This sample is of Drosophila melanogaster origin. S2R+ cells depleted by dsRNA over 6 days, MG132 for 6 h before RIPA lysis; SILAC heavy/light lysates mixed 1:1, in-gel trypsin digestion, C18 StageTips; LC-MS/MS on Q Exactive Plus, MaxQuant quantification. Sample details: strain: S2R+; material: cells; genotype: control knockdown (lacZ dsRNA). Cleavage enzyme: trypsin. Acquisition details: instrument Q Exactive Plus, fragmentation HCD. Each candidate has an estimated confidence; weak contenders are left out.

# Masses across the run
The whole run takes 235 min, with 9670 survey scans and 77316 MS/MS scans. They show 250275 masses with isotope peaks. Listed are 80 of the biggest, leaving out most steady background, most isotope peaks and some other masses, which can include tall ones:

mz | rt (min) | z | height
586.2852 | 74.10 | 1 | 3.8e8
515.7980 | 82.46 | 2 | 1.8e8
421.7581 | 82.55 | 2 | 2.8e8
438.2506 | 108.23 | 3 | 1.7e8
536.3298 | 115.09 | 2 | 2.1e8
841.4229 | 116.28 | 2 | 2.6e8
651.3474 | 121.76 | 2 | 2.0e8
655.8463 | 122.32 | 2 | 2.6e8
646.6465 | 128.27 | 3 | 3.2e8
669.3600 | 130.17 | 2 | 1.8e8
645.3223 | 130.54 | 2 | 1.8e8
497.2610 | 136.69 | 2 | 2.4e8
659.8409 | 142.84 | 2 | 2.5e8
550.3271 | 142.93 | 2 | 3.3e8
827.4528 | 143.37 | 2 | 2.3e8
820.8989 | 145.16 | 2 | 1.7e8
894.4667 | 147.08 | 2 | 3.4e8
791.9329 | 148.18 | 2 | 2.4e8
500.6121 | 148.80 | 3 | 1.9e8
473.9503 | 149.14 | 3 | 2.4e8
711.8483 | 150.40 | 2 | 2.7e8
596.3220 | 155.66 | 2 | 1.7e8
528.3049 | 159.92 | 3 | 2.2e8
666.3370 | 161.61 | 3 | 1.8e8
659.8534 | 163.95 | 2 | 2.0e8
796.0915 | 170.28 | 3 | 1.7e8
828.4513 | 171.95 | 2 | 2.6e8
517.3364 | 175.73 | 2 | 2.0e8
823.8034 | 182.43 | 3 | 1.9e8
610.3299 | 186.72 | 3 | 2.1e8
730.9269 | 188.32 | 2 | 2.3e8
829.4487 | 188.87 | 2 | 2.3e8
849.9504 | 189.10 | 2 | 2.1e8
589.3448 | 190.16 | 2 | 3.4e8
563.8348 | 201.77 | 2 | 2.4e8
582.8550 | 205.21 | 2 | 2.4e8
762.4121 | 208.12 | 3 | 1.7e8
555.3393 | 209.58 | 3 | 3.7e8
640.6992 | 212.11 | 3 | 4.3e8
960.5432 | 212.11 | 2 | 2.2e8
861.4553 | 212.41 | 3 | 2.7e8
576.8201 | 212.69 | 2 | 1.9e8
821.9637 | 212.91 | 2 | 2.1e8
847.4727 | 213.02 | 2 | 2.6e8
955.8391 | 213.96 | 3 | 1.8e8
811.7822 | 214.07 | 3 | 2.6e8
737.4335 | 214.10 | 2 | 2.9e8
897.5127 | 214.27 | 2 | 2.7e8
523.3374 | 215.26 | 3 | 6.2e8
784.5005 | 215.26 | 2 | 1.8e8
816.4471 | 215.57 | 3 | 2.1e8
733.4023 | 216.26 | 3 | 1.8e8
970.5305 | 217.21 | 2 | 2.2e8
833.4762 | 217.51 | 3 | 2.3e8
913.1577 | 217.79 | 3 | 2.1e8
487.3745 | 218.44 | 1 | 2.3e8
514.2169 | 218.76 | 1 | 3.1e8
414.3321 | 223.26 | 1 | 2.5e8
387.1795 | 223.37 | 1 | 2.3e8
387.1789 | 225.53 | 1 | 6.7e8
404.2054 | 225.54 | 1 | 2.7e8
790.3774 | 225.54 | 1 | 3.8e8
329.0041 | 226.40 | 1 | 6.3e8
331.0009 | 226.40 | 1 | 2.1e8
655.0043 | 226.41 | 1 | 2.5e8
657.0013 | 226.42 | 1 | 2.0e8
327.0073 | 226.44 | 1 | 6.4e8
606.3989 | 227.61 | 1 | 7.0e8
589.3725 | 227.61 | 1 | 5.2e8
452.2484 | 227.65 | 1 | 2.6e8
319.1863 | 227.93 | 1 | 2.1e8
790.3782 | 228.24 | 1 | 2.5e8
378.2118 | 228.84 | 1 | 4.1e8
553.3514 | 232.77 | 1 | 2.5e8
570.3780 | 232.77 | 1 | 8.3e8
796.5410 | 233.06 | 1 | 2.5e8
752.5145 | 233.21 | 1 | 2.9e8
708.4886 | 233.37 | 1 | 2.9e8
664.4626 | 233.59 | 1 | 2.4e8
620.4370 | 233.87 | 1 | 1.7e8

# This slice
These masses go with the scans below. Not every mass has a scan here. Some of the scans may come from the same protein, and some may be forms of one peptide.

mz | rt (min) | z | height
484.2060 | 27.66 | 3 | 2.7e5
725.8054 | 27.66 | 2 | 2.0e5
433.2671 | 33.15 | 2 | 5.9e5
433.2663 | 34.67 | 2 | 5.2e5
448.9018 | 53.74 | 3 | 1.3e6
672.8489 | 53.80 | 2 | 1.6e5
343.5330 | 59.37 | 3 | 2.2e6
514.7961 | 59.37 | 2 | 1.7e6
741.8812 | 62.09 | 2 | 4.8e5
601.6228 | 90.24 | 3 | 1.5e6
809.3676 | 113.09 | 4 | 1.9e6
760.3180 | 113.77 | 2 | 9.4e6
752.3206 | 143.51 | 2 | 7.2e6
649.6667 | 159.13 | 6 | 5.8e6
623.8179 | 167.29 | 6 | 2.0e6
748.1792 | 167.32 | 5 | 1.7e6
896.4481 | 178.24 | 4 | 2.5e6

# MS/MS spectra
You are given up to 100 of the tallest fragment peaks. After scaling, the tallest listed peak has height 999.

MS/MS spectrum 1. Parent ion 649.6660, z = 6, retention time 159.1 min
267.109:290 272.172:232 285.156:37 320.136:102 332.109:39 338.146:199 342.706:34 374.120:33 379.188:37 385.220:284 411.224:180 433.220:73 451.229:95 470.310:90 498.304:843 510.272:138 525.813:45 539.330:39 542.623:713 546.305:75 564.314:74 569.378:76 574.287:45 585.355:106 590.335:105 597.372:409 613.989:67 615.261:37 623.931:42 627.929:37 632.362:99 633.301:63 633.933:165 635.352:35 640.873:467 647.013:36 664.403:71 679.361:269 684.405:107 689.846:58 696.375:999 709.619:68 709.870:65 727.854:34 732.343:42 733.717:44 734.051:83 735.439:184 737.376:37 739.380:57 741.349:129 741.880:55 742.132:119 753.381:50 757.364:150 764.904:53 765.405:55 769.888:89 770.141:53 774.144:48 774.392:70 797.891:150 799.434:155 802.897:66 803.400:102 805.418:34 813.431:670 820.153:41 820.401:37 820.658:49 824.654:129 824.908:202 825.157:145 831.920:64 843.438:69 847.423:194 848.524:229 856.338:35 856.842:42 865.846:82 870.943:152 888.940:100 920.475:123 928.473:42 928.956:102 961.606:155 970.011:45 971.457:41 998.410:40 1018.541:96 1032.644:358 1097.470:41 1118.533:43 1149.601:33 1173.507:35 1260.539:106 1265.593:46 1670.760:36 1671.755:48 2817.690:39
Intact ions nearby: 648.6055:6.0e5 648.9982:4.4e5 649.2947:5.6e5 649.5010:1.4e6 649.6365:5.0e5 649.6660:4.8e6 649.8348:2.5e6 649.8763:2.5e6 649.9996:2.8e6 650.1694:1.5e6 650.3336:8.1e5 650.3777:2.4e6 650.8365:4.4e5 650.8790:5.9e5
Match: RVEIVSDEEDATHIVYPVVDPHPDEYARPIFKR at M+1
Probability correct: 99%
Source protein: Brahma associated protein 155 kDa (mor, Q9VF03)
Fragment assignments: y(8) 2+ at 525.813, y(9) 2+ at 590.335, y(11) 2+ at 696.375, y(12) 2+ at 764.904, y(12) 3+ at 510.272, y(13) 2+ at 813.431, y(13) 3+ at 542.623, y(14) 2+ at 870.943, y(15) 2+ at 920.475, y(15) 3+ at 613.989, y(16) 2+ at 970.011, y(16) 3+ at 647.013, y(17) 2+ at 1018.541, y(17) 3+ at 679.361, y(18) 3+ at 733.717, y(19) 2+ at 1149.601, b(3) at 385.220, b(4) at 498.304, b(5) at 597.372, b(6) at 684.405, b(6) 2+ at 342.706, b(7) at 799.434, b(8) at 928.473, b(13) 2+ at 741.349, b(14) 2+ at 797.891, b(15) 2+ at 847.423, b(16) 2+ at 928.956, b(13)-H2O 2+ at 732.343, a(4) at 470.310, a(5) at 569.378, internal SDE at 332.109, internal DEE at 374.120, internal PVVD at 411.224, y(18) 3+ isotope at 734.051, y(12) 2+ isotope at 765.405

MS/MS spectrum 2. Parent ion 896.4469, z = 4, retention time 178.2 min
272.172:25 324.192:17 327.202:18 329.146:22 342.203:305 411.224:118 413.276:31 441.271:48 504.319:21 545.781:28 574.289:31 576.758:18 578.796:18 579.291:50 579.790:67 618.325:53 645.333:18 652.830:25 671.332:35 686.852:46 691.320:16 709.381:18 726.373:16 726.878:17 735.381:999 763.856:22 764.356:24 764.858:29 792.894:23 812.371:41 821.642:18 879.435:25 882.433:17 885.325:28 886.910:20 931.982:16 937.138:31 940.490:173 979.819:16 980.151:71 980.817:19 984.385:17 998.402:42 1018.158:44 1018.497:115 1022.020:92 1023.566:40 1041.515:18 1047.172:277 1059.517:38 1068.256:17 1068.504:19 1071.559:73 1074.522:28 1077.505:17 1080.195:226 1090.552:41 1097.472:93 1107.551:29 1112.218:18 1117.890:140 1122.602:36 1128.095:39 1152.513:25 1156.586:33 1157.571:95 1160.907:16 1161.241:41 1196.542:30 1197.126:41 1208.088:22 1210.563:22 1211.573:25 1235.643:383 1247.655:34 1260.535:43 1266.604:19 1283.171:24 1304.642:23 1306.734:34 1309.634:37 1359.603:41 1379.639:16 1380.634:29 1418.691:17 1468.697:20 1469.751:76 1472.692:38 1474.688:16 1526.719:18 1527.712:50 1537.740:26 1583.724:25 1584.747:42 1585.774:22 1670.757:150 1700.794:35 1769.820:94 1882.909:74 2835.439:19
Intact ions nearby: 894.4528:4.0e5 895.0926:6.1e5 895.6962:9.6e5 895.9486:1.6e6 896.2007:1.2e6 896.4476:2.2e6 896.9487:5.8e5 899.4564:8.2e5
Match: VEIVSDEEDATHIVYPVVDPHPDEYARPIFK at M+3
Probability correct: 99%
Source protein: Brahma associated protein 155 kDa (mor, Q9VF03)
Fragment assignments: y(4) at 504.319, y(8) at 1023.566, y(10) at 1235.643, y(10) 2+ at 618.325, y(11) 2+ at 686.852, y(12) at 1469.751, y(12) 2+ at 735.381, y(13) 2+ at 792.894, y(16) 2+ at 940.490, y(17) 2+ at 1022.020, y(18) 2+ at 1071.559, y(19) 2+ at 1128.095, y(25) 3+ at 979.819, y(26) 3+ at 1018.158, y(27) 3+ at 1047.172, y(28) 3+ at 1080.195, y(29) 3+ at 1117.890, y(30) 3+ at 1160.907, b(3) at 342.203, b(4) at 441.271, b(14) at 1537.740, b(15) at 1700.794, y(12)-H2O 2+ at 726.373, y(16)-NH3 2+ at 931.982, b(3)-H2O at 324.192, a(4) at 413.276, internal PVVD at 411.224, internal PVVDPH at 645.333, y(12)-H2O 2+ isotope at 726.878, y(25) 3+ isotope at 980.151, y(26) 3+ isotope at 1018.497, y(30) 3+ isotope at 1161.241

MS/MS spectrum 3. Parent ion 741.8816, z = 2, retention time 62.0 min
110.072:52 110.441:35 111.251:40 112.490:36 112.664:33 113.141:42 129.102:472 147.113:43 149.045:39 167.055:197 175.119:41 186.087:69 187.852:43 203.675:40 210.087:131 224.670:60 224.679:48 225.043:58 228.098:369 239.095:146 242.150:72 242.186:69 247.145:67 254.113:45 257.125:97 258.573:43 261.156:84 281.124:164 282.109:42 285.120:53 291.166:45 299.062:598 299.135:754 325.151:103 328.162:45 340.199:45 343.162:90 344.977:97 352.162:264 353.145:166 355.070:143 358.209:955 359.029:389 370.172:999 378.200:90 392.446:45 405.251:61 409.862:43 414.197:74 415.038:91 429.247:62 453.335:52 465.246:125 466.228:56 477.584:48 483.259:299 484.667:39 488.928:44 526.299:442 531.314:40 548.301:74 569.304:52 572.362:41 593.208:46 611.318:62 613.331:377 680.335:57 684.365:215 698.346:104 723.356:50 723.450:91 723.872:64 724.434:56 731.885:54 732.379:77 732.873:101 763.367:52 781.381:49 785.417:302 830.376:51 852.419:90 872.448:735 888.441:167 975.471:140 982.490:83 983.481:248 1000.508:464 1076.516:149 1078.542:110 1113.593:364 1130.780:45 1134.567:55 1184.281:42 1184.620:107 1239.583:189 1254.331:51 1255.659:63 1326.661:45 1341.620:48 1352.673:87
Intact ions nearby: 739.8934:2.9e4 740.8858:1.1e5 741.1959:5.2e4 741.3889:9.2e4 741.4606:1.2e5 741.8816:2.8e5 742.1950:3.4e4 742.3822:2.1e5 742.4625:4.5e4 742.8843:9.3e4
Match: unidentified

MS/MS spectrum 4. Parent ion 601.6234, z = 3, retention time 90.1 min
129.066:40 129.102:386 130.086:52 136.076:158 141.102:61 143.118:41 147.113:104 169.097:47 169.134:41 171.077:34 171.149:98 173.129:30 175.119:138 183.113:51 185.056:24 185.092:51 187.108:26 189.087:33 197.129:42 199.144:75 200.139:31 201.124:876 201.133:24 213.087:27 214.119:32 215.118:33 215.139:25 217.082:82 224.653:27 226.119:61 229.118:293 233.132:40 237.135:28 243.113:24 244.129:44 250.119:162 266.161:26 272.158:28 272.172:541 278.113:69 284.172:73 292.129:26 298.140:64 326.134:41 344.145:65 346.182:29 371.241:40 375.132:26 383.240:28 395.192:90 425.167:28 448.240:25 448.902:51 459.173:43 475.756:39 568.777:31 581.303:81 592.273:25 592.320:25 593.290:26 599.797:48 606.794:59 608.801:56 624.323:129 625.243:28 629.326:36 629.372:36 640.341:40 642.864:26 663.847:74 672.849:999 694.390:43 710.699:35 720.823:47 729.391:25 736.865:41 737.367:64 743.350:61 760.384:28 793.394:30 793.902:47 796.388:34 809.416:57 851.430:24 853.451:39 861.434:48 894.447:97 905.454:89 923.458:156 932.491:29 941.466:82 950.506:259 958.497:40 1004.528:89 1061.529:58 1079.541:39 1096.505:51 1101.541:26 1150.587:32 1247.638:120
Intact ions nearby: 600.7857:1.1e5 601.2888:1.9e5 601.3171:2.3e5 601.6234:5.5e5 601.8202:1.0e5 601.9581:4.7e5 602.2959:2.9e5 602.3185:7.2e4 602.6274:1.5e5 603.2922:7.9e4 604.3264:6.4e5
Match: DLDDPPAEPNVQEVHK
Probability correct: 99%
Source protein: Brahma associated protein 155 kDa (mor, Q9VF03)
Fragment assignments: y(1) at 147.113, y(2) at 284.172, y(3) at 383.240, y(5) at 640.341, y(7) at 853.451, y(8) at 950.506, y(8) 2+ at 475.756, y(9) at 1079.541, y(10) at 1150.587, y(11) at 1247.638, y(11) 2+ at 624.323, y(12) 2+ at 672.849, b(2) at 229.118, b(3) at 344.145, b(4) at 459.173, y(1)-H2O at 129.102, y(1)-NH3 at 130.086, y(2)-H2O at 266.161, y(8)-H2O at 932.491, y(9)-H2O at 1061.529, y(12)-H2O 2+ at 663.847, b(3)-H2O at 326.134, a(2) at 201.124, internal PA-CO at 141.102, internal PA at 169.097, internal DP-CO at 185.092, internal DP at 213.087, internal NV at 214.119, internal VH at 237.135, internal PAE at 298.140, internal PPAE at 395.192, internal DDPP at 425.167

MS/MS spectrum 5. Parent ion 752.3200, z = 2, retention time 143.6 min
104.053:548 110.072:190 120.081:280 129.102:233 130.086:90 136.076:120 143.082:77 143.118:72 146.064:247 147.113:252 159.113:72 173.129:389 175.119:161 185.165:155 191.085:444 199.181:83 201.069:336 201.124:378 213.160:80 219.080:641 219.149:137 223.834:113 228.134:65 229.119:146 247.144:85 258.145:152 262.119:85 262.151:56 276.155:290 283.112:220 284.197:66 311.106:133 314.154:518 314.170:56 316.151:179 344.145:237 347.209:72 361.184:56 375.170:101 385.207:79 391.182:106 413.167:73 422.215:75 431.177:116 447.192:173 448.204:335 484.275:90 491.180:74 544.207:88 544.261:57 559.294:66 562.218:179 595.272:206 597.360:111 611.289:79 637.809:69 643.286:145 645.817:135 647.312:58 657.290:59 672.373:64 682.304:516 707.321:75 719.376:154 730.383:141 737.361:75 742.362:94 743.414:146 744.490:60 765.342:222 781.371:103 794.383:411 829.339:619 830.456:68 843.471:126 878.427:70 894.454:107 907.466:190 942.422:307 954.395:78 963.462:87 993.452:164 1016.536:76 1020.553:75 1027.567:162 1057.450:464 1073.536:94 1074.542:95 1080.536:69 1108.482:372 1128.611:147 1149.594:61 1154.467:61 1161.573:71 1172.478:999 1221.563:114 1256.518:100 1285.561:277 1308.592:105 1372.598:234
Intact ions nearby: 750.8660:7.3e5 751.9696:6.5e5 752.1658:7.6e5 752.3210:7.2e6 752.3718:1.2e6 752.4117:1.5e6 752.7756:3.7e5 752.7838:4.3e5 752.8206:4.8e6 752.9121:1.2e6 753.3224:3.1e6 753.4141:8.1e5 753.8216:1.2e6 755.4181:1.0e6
Match: MSIDDIM[+15.9949]SFGDEK
Probability correct: 99%
Source protein: Brahma associated protein 155 kDa (mor, Q9VF03)
Fragment assignments: y(1) at 147.113, y(2) at 276.155, y(3) at 391.182, y(4) at 448.204, y(5) at 595.272, y(6) at 682.304, y(7) at 829.339, y(8) at 942.422, y(9) at 1057.450, y(10) at 1172.478, y(11) at 1285.561, y(11) 2+ at 643.286, y(12) at 1372.598, b(2) at 219.080, b(4) at 447.192, b(5) at 562.218, y(1)-H2O at 129.102, y(1)-NH3 at 130.086, y(2)-H2O at 258.145, y(4)-NH3 at 431.177, y(7)-CH4SO at 765.342, y(8)-CH4SO at 878.427, y(9)-CH4SO at 993.452, y(10)-CH4SO at 1108.482, y(10)-H2O at 1154.467, y(11)-CH4SO at 1221.563, y(11)-CH4SO 2+ at 611.289, y(12)-CH4SO at 1308.592, b(2)-H2O at 201.069, b(3)-H2O at 314.154, b(5)-H2O at 544.207, b(6)-H2O at 657.290, a(2) at 191.085, internal SI-CO at 173.129, internal SI at 201.124, internal ID at 229.119, internal SID at 316.151, internal IDD at 344.145, internal DDIM[+15.9949] at 491.180, immonium M at 104.053, immonium F at 120.081
Apparently also in the isolation window: VLAAELLGGM[+15.9949]TAVSR [z=2] - y(1) at 175.119, b(2) at 213.160, y(2) at 262.151, b(3) at 284.197, b(5) at 484.275, b(6) at 597.360, y(7) at 737.361, y(8) at 794.383, y(9) at 907.466, y(10) at 1020.553, y(11) at 1149.594

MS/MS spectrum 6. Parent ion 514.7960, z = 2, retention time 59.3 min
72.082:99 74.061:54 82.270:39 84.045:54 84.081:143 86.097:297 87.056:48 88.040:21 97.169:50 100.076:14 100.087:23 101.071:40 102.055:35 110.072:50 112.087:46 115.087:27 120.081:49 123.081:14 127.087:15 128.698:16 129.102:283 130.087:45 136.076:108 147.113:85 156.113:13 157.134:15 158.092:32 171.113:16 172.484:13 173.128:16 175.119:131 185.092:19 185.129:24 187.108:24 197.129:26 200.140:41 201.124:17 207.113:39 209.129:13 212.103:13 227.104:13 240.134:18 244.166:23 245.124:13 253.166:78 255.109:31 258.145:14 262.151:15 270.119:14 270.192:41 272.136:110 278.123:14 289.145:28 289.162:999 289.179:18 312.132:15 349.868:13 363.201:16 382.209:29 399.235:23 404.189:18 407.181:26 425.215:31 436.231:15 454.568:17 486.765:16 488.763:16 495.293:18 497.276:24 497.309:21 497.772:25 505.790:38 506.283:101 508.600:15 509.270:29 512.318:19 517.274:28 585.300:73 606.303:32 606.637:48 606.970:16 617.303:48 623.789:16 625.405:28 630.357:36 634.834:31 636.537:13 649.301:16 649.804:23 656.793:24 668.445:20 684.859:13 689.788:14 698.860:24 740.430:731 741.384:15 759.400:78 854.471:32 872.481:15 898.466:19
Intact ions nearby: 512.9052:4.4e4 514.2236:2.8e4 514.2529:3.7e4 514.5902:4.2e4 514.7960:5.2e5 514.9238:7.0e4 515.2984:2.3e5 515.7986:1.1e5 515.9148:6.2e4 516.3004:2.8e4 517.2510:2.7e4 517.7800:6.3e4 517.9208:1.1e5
Match: LREILDNR
Probability correct: 99%
Source protein: Brahma associated protein 155 kDa (mor, Q9VF03)
Fragment assignments: y(1) at 175.119, y(2) at 289.162, y(3) at 404.189, y(4) at 517.274, y(5) at 630.357, y(6) at 759.400, b(2) at 270.192, b(3) at 399.235, b(4) at 512.318, b(5) at 625.405, b(6) at 740.430, b(7) at 854.471, y(1)-NH3 at 158.092, y(2)-NH3 at 272.136, y(6)-H2O at 741.384, y(7)-NH3 at 898.466, b(2)-NH3 at 253.166, b(3)-NH3 at 382.209, b(4)-NH3 at 495.293, precursor-H2O 2+ at 505.790, precursor-NH3 2+ at 506.283, immonium E-H2O at 84.045, immonium L/I at 86.097, immonium N at 87.056, immonium D at 88.040, immonium E at 102.055, immonium R-NH3 at 112.087

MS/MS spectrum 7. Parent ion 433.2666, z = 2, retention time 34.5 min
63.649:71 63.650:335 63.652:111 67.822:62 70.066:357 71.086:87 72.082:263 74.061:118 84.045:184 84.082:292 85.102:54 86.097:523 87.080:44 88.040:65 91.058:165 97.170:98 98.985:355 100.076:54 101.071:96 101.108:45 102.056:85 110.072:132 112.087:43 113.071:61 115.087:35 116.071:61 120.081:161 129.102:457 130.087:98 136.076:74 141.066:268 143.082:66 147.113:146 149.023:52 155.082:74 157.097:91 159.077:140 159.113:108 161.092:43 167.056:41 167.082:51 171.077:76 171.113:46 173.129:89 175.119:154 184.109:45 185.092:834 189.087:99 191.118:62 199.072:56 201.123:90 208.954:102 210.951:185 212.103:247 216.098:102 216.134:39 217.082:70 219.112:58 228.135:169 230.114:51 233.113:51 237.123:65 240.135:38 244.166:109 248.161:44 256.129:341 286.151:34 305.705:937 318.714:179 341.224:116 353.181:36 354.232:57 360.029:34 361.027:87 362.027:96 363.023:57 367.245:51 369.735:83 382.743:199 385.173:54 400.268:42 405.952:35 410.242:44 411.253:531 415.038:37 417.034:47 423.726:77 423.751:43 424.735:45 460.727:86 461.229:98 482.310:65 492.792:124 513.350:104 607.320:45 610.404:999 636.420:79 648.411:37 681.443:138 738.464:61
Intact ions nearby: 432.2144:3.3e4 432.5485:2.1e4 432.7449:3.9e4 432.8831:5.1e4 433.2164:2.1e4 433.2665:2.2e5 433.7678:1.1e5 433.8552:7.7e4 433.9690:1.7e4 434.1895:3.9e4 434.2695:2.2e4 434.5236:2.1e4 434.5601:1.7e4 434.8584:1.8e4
Match: SPAVVHKK
Probability correct: 55%
Source protein: Brahma associated protein 155 kDa (mor, Q9VF03), if the peptide is right
Fragment assignments: y(1) at 147.113, y(5) at 610.404, y(5) 2+ at 305.705, y(6) at 681.443, y(6) 2+ at 341.224, b(2) at 185.092, b(3) at 256.129, y(1)-H2O at 129.102, y(1)-NH3 at 130.087, b(2)-H2O at 167.082, a(2) at 157.097, a(3) at 228.135, immonium P at 70.066, immonium V at 72.082, immonium K-NH3 at 84.082, immonium K at 101.108, immonium H at 110.072

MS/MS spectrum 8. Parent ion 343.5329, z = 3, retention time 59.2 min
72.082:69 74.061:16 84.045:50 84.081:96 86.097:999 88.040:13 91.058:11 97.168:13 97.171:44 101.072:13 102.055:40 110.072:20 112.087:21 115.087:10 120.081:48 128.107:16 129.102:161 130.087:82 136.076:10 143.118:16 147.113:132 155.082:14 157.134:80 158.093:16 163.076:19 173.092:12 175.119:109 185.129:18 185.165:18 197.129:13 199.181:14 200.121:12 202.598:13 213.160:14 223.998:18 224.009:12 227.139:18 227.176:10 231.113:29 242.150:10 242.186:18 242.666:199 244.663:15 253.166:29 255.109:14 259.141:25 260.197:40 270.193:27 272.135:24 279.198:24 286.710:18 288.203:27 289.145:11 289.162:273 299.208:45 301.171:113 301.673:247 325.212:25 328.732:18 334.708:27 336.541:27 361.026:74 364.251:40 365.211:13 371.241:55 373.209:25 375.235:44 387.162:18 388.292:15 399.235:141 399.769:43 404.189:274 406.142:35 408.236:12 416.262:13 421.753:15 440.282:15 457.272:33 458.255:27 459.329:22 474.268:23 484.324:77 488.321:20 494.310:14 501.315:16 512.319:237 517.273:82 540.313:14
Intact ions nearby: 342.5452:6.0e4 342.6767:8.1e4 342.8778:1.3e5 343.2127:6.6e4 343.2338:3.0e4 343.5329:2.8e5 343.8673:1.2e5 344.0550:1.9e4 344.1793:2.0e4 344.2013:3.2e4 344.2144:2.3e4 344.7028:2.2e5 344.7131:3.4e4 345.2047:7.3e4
The same neutral mass as scan 6, at another charge and at about the same time. Recurring here: that scan's b(2), b(3), b(4), y(1), y(2), y(3) and y(4).
Match: LREILDNR
Probability correct: 99%
Source protein: Brahma associated protein 155 kDa (mor, Q9VF03)
Fragment assignments: y(1) at 175.119, y(2) at 289.162, y(3) at 404.189, y(3) 2+ at 202.598, y(4) at 517.273, y(4) 2+ at 259.141, y(7) 2+ at 458.255, b(2) at 270.193, b(3) at 399.235, b(3) 2+ at 200.121, b(4) at 512.319, y(1)-NH3 at 158.093, y(2)-NH3 at 272.135, y(3)-NH3 at 387.162, b(2)-NH3 at 253.166, b(4)-H2O at 494.310, a(3) at 371.241, a(4) at 484.324, internal IL-CO at 199.181, internal IL at 227.176, immonium E-H2O at 84.045, immonium L/I at 86.097, immonium D at 88.040, immonium E at 102.055, immonium R-NH3 at 112.087

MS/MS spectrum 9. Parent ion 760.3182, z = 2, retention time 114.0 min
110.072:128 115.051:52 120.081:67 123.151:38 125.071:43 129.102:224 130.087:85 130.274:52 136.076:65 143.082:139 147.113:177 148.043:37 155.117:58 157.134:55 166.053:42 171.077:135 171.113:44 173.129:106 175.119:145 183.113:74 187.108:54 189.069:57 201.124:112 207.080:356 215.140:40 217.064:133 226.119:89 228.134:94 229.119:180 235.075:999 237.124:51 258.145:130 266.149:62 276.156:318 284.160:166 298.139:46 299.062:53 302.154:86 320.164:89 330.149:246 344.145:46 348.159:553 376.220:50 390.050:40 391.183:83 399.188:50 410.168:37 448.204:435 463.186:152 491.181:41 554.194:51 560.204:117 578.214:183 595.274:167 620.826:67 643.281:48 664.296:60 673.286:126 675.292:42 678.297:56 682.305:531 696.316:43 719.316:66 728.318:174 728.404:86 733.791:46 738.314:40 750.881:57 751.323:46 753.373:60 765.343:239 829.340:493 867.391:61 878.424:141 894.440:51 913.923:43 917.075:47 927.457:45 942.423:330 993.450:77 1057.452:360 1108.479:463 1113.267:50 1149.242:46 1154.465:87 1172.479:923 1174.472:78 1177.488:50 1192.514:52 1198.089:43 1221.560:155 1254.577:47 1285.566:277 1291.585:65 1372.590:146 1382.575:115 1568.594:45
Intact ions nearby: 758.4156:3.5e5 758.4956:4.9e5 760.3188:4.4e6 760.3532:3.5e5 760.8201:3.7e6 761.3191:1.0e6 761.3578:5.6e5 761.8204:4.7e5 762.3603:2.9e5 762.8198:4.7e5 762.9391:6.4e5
Relative to scan 5, the neutral mass is about 16.00 Da heavier. Recurring here: scan 5's y(6), y(7), y(8), y(9), y(10), y(11), y(11) 2+ and y(12). Moved by the same mass: scan 5's b(2) to 235.075, b(4) to 463.186, b(5) to 578.214.
Match: M[+15.9949]SIDDIM[+15.9949]SFGDEK
Probability correct: 99%
Source protein: Brahma associated protein 155 kDa (mor, Q9VF03)
Fragment assignments: y(1) at 147.113, y(2) at 276.156, y(3) at 391.183, y(4) at 448.204, y(5) at 595.274, y(6) at 682.305, y(7) at 829.340, y(8) at 942.423, y(9) at 1057.452, y(10) at 1172.479, y(11) at 1285.566, y(11) 2+ at 643.281, y(12) at 1372.590, b(2) at 235.075, b(3) at 348.159, b(4) at 463.186, b(5) at 578.214, y(1)-H2O at 129.102, y(1)-NH3 at 130.087, y(2)-H2O at 258.145, y(6)-H2O at 664.296, y(7)-CH4SO at 765.343, y(8)-CH4SO at 878.424, y(9)-CH4SO at 993.450, y(10)-CH4SO at 1108.479, y(10)-H2O at 1154.465, y(11)-CH4SO at 1221.560, b(2)-CH4SO at 171.077, b(2)-H2O at 217.064, b(3)-CH4SO at 284.160, b(3)-H2O at 330.149, b(4)-CH4SO at 399.188, b(5)-H2O at 560.204, b(6)-H2O at 673.286, a(2) at 207.080, a(3) at 320.164, precursor-CH4SO 2+ at 728.318, internal SI-CO at 173.129, internal SI-H2O at 183.113, internal SI at 201.124, internal ID at 229.119, internal IDD at 344.145, internal DDIM[+15.9949] at 491.181, immonium F at 120.081

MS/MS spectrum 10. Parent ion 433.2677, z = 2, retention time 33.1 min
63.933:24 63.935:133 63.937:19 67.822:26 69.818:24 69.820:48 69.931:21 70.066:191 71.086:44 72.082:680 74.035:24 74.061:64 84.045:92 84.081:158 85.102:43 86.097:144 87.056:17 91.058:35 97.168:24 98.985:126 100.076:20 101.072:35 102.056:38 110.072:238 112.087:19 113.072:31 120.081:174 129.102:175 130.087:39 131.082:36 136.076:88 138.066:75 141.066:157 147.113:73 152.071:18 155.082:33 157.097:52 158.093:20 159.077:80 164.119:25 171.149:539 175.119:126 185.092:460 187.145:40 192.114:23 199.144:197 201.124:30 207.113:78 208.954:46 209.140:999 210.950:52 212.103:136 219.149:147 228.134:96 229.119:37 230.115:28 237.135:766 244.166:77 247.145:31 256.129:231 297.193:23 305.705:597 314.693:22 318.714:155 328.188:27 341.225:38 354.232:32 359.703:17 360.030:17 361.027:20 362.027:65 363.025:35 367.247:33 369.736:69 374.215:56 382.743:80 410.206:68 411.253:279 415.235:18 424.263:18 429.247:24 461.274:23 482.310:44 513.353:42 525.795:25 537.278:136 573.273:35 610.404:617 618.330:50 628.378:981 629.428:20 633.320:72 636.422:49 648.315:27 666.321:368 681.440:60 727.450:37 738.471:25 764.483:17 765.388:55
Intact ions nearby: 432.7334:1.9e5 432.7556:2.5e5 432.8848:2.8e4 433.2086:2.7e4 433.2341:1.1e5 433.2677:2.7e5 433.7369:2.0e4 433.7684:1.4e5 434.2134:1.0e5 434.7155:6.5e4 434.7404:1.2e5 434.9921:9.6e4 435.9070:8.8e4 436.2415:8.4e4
Match: SPAVVHKK
Probability correct: 45%
Source protein: Brahma associated protein 155 kDa (mor, Q9VF03), if the peptide is right
Fragment assignments: y(1) at 147.113, y(5) at 610.404, y(5) 2+ at 305.705, y(6) at 681.440, y(6) 2+ at 341.225, b(2) at 185.092, b(3) at 256.129, y(1)-H2O at 129.102, y(1)-NH3 at 130.087, y(5)-NH3 2+ at 297.193, a(2) at 157.097, a(3) at 228.134, precursor-H2O 2+ at 424.263, immonium P at 70.066, immonium V at 72.082, immonium K-NH3 at 84.081, immonium H at 110.072

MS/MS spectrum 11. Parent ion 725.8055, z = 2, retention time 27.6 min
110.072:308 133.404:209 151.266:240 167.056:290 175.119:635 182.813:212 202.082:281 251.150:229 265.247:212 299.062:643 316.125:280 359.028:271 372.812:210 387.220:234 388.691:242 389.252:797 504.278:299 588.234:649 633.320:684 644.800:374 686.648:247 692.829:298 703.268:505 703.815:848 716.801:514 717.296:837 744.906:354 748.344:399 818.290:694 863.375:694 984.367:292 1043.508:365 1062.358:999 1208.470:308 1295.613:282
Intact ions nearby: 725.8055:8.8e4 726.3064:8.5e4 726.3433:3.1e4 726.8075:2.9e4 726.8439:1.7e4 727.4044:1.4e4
Match: SRNDDDDEDLTR
Probability correct: 99%
Source protein: Brahma associated protein 155 kDa (mor, Q9VF03)
Fragment assignments: y(1) at 175.119, y(3) at 389.252, y(4) at 504.278, y(5) at 633.320, y(6) at 748.344, y(7) at 863.375, b(5) at 588.234, b(6) at 703.268, b(7) at 818.290, b(9) at 1062.358, precursor-H2O 2+ at 716.801, precursor-NH3 2+ at 717.296

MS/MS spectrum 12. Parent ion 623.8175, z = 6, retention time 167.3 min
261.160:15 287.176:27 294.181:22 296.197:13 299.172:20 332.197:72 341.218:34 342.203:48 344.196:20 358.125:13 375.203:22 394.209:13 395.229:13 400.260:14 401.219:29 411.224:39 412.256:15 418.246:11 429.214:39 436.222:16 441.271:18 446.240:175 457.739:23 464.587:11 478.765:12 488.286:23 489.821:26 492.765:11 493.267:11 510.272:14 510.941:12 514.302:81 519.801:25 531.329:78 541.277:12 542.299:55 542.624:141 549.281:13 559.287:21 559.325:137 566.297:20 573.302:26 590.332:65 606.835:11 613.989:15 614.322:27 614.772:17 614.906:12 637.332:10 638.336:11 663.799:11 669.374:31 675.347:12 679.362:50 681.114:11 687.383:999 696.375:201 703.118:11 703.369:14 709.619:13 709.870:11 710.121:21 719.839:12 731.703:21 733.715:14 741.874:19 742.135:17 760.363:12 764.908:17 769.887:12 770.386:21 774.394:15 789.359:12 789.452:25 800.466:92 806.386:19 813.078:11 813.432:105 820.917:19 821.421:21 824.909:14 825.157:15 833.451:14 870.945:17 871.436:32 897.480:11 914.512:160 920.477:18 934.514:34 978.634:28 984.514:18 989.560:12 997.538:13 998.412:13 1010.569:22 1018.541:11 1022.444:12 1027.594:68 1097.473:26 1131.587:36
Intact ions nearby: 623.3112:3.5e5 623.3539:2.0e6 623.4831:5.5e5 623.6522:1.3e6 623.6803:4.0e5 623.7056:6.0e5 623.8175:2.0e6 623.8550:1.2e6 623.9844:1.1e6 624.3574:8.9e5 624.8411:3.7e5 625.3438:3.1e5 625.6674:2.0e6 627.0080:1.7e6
Match: VEIVSDEEDATHIVYPVVDPHPDEYARPIFKR at M+2
Probability correct: 90%
Source protein: Brahma associated protein 155 kDa (mor, Q9VF03)
Fragment assignments: y(9) 2+ at 590.332, y(11) 2+ at 696.375, y(11) 3+ at 464.587, y(12) 2+ at 764.908, y(12) 3+ at 510.272, y(13) 2+ at 813.432, y(13) 3+ at 542.624, y(14) 2+ at 870.945, y(15) 2+ at 920.477, y(15) 3+ at 613.989, y(17) 2+ at 1018.541, y(17) 3+ at 679.362, y(18) 3+ at 733.715, b(3) at 342.203, b(4) at 441.271, b(13) 2+ at 719.839, b(14)-H2O 2+ at 760.363, internal IF at 261.160, internal PVV at 296.197, internal PVVD at 411.224, y(15) 3+ isotope at 614.322

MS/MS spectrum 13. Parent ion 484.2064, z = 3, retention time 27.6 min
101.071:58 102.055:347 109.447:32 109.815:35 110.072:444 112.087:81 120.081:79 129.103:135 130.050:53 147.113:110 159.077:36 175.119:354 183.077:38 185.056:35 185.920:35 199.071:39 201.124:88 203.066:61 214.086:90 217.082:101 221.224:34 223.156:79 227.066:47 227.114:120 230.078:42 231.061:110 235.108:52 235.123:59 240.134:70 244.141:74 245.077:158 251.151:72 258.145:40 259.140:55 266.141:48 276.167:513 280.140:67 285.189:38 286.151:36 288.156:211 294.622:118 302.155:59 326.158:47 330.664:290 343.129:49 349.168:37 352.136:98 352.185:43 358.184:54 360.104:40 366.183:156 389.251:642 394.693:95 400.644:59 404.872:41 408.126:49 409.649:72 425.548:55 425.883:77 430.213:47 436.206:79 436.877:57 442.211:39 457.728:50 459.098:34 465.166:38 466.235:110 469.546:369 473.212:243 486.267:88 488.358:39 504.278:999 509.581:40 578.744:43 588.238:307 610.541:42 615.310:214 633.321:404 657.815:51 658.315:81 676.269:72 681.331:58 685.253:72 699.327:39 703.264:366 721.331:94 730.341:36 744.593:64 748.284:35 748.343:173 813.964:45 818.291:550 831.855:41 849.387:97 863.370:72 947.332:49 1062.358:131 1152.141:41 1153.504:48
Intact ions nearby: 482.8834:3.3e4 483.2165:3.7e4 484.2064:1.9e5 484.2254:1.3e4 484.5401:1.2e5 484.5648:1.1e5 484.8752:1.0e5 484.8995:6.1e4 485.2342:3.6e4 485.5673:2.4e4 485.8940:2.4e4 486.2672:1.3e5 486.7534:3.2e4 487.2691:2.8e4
The same neutral mass as scan 11, at another charge and at about the same time. Recurring here: that scan's b(7), b(9), y(1), y(3), y(4), y(5), y(6) and y(7).
Match: SRNDDDDEDLTR
Probability correct: 99%
Source protein: Brahma associated protein 155 kDa (mor, Q9VF03)
Fragment assignments: y(1) at 175.119, y(2) at 276.167, y(3) at 389.251, y(4) at 504.278, y(5) at 633.321, y(6) at 748.343, y(7) at 863.370, b(2) at 244.141, b(3) at 358.184, b(4) at 473.212, b(5) at 588.238, b(5) 2+ at 294.622, b(6) at 703.264, b(6) 2+ at 352.136, b(7) at 818.291, b(7) 2+ at 409.649, b(8) at 947.332, b(9) at 1062.358, y(2)-NH3 at 259.140, y(4)-H2O at 486.267, y(5)-H2O at 615.310, y(6)-H2O at 730.341, b(2)-NH3 at 227.114, b(6)-H2O at 685.253, b(6)-H2O 2+ at 343.129, b(7)-H2O 2+ at 400.644, b(8)-H2O 2+ at 465.166, internal DD-CO at 203.066, internal DE-CO at 217.082, internal DE-H2O at 227.066, internal ND at 230.078, internal DD at 231.061, internal DE at 245.077, internal DDE at 360.104, immonium E at 102.055, immonium R-NH3 at 112.087

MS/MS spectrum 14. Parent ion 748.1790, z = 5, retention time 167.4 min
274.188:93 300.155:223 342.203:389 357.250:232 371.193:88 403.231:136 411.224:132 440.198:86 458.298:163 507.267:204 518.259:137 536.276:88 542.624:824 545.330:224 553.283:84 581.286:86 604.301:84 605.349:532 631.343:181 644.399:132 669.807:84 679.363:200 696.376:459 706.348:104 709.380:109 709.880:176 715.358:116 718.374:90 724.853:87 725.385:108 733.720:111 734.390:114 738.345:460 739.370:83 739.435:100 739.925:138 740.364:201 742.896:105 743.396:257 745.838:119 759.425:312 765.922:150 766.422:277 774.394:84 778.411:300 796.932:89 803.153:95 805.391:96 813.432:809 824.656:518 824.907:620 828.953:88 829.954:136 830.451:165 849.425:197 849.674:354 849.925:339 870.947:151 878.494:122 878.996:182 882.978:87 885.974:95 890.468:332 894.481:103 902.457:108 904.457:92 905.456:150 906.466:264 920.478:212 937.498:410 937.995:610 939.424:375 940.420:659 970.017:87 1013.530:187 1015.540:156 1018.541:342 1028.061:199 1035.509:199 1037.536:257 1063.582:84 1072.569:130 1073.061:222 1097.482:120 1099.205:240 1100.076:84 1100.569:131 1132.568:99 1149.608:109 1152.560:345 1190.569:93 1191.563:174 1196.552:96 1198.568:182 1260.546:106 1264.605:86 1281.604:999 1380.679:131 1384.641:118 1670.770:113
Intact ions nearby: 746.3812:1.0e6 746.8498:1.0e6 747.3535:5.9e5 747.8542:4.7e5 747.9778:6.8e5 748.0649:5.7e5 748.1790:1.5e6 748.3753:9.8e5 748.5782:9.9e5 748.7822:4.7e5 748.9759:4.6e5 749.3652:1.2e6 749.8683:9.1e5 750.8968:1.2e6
Match: VEIVSDEEDATHIVYPVVDPHPDEYARPIFKR at M+1
Probability correct: 90%
Source protein: Brahma associated protein 155 kDa (mor, Q9VF03)
Fragment assignments: y(11) 2+ at 696.376, y(13) 2+ at 813.432, y(13) 3+ at 542.624, y(14) 2+ at 870.947, y(15) 2+ at 920.478, y(16) 2+ at 970.017, y(17) 2+ at 1018.541, y(17) 3+ at 679.363, y(18) 2+ at 1100.076, y(18) 3+ at 733.720, y(19) 2+ at 1149.608, y(28) 3+ at 1099.205, b(3) at 342.203, y(18) 2+ isotope at 1100.569

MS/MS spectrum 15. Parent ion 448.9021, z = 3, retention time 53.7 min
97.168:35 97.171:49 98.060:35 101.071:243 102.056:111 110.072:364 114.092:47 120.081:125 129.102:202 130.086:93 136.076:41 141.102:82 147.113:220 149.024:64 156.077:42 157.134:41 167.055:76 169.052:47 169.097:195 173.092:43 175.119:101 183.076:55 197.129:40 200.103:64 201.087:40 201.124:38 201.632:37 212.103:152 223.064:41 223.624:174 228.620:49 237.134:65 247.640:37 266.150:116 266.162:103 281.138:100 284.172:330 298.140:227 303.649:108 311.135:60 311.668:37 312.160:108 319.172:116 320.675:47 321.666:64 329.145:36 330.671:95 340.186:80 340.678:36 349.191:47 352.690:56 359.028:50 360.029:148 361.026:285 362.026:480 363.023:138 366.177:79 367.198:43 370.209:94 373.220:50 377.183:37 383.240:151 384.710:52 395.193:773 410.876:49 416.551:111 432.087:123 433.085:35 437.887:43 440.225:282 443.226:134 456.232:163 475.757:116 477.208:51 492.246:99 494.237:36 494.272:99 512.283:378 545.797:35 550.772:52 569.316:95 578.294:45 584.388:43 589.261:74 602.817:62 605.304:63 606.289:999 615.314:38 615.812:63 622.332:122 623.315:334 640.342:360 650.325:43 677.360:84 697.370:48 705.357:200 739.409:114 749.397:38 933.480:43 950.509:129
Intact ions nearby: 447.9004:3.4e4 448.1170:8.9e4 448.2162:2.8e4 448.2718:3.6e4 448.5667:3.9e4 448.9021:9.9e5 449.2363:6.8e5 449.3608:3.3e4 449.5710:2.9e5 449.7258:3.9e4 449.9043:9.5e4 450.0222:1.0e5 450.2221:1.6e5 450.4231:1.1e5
Compared with scan 4, the neutral mass is about 458.16 Da lighter. Recurring here: that scan's y(1), y(2), y(3), y(5), y(8) and y(8) 2+.
Match: PPAEPNVQEVHK
Probability correct: 99%
Source protein: Brahma associated protein 155 kDa (mor, Q9VF03)
Fragment assignments: y(1) at 147.113, y(2) at 284.172, y(3) at 383.240, y(4) at 512.283, y(5) at 640.342, y(5) 2+ at 320.675, y(6) at 739.409, y(6) 2+ at 370.209, y(8) at 950.509, y(8) 2+ at 475.757, y(11) 3+ at 416.551, b(3) at 266.150, b(4) at 395.193, b(5) at 492.246, b(6) at 606.289, b(7) at 705.357, y(1)-H2O at 129.102, y(1)-NH3 at 130.086, y(2)-H2O at 266.162, y(4)-H2O at 494.272, y(4)-H2O 2+ at 247.640, y(5)-H2O at 622.332, y(5)-NH3 at 623.315, y(5)-H2O 2+ at 311.668, y(5)-NH3 2+ at 312.160, y(8)-NH3 at 933.480, y(11)-H2O 2+ at 615.314, y(11)-NH3 2+ at 615.812, b(4)-H2O at 377.183, b(6)-NH3 at 589.261, a(4) at 367.198, a(6) at 578.294, a(7) at 677.360, precursor-NH3 3+ at 443.226, internal PA-CO at 141.102, internal PA at 169.097, internal AE-CO at 173.092, internal AE-H2O at 183.076, internal AE at 201.087, internal PN at 212.103, internal VH at 237.134, internal PAE at 298.140, internal EVH at 366.177, internal QEVH at 494.237, immonium Q at 101.071, immonium E at 102.056, immonium H at 110.072

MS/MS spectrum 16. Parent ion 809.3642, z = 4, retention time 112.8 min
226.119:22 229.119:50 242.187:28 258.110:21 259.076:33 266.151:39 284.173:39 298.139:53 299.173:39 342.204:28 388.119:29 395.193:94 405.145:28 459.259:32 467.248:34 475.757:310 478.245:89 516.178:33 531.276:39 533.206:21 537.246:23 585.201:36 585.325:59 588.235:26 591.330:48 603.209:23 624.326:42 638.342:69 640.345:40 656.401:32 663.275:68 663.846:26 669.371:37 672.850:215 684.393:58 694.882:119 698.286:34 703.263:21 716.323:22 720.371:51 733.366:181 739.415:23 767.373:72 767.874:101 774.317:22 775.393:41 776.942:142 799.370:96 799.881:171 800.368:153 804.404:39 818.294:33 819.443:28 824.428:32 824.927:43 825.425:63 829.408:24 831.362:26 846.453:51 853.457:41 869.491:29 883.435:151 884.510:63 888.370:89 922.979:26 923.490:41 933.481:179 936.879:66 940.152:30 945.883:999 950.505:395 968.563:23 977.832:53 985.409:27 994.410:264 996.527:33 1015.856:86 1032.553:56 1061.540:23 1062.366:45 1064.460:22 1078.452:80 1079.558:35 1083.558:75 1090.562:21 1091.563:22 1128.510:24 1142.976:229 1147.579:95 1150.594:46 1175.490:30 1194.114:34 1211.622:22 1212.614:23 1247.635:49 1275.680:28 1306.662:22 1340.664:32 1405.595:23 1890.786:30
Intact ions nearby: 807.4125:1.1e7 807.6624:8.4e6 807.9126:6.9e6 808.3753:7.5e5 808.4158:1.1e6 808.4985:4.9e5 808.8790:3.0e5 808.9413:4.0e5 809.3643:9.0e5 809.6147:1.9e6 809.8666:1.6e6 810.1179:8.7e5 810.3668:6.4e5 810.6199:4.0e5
Relative to scan 4, this peptide measures about 1431.58 Da heavier. The peaks in common include scan 4's y(7), y(8), y(8) 2+, y(9), y(10), y(11), y(11) 2+ and y(12) 2+. Moved by the same mass: that scan's b(4) to 1890.786 (b(16) here).
Match: SRNDDDDEDLTRDLDDPPAEPNVQEVHK
Probability correct: 99%
Source protein: Brahma associated protein 155 kDa (mor, Q9VF03)
Fragment assignments: y(2) at 284.173, y(5) at 640.345, y(6) at 739.415, y(7) at 853.457, y(8) at 950.505, y(8) 2+ at 475.757, y(9) at 1079.558, y(10) at 1150.594, y(11) at 1247.635, y(11) 2+ at 624.326, y(12) 2+ at 672.850, b(5) at 588.235, b(6) at 703.263, b(7) at 818.294, b(9) at 1062.366, b(13) 2+ at 774.317, b(15) 2+ at 888.370, b(16) at 1890.786, b(16) 2+ at 945.883, b(17) 2+ at 994.410, b(17) 3+ at 663.275, b(19) 2+ at 1078.452, b(20) 2+ at 1142.976, y(8)-NH3 at 933.481, y(8)-NH3 2+ at 467.248, y(9)-H2O at 1061.540, y(9)-H2O 2+ at 531.276, y(12)-H2O 2+ at 663.846, b(16)-H2O 2+ at 936.879, b(17)-H2O 2+ at 985.409, internal QE at 258.110, internal PPA at 266.151, internal PAE at 298.139, internal PPAE at 395.193
Apparently also in the isolation window: VEIKDVSLPVSM[+15.9949]QR [z=2] - b(2) at 229.119, b(3) at 342.204, y(4) at 537.246, b(5) at 585.325, b(6) at 684.393, y(6) at 733.366, y(7) at 846.453, b(8) at 884.510, y(9) at 1032.553, y(10) at 1147.579, y(11) at 1275.680

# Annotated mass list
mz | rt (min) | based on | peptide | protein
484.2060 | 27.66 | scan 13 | SRNDDDDEDLTR | mor
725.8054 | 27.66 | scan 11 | SRNDDDDEDLTR | mor
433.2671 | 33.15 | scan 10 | SPAVVHKK (only a guess) | mor, if the peptide is right
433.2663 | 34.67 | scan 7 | SPAVVHKK (uncertain) | mor, if the peptide is right
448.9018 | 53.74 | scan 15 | PPAEPNVQEVHK | mor
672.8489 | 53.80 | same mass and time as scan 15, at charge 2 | PPAEPNVQEVHK | mor
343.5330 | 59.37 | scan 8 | LREILDNR | mor
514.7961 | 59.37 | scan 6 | LREILDNR | mor
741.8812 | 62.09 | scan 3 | unknown | -
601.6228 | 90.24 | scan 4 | DLDDPPAEPNVQEVHK | mor
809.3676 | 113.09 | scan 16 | SRNDDDDEDLTRDLDDPPAEPNVQEVHK | mor
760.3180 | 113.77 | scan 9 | M[+15.9949]SIDDIM[+15.9949]SFGDEK | mor
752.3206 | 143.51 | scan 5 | MSIDDIM[+15.9949]SFGDEK | mor
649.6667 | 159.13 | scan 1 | RVEIVSDEEDATHIVYPVVDPHPDEYARPIFKR at M+1 | mor
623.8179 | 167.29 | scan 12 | VEIVSDEEDATHIVYPVVDPHPDEYARPIFKR at M+2 | mor
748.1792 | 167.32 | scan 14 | VEIVSDEEDATHIVYPVVDPHPDEYARPIFKR at M+1 | mor
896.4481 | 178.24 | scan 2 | VEIVSDEEDATHIVYPVVDPHPDEYARPIFK at M+3 | mor

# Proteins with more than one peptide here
- Scans 1, 2, 4, 5, 6, 8, 9, 11, 12, 13, 14, 15 and 16: 9 peptides of Brahma associated protein 155 kDa (mor, Q9VF03). These scans cover residues 163-203, 280-292 and 335-362 of its 1209 residues. Scans 7 and 10 may belong here too.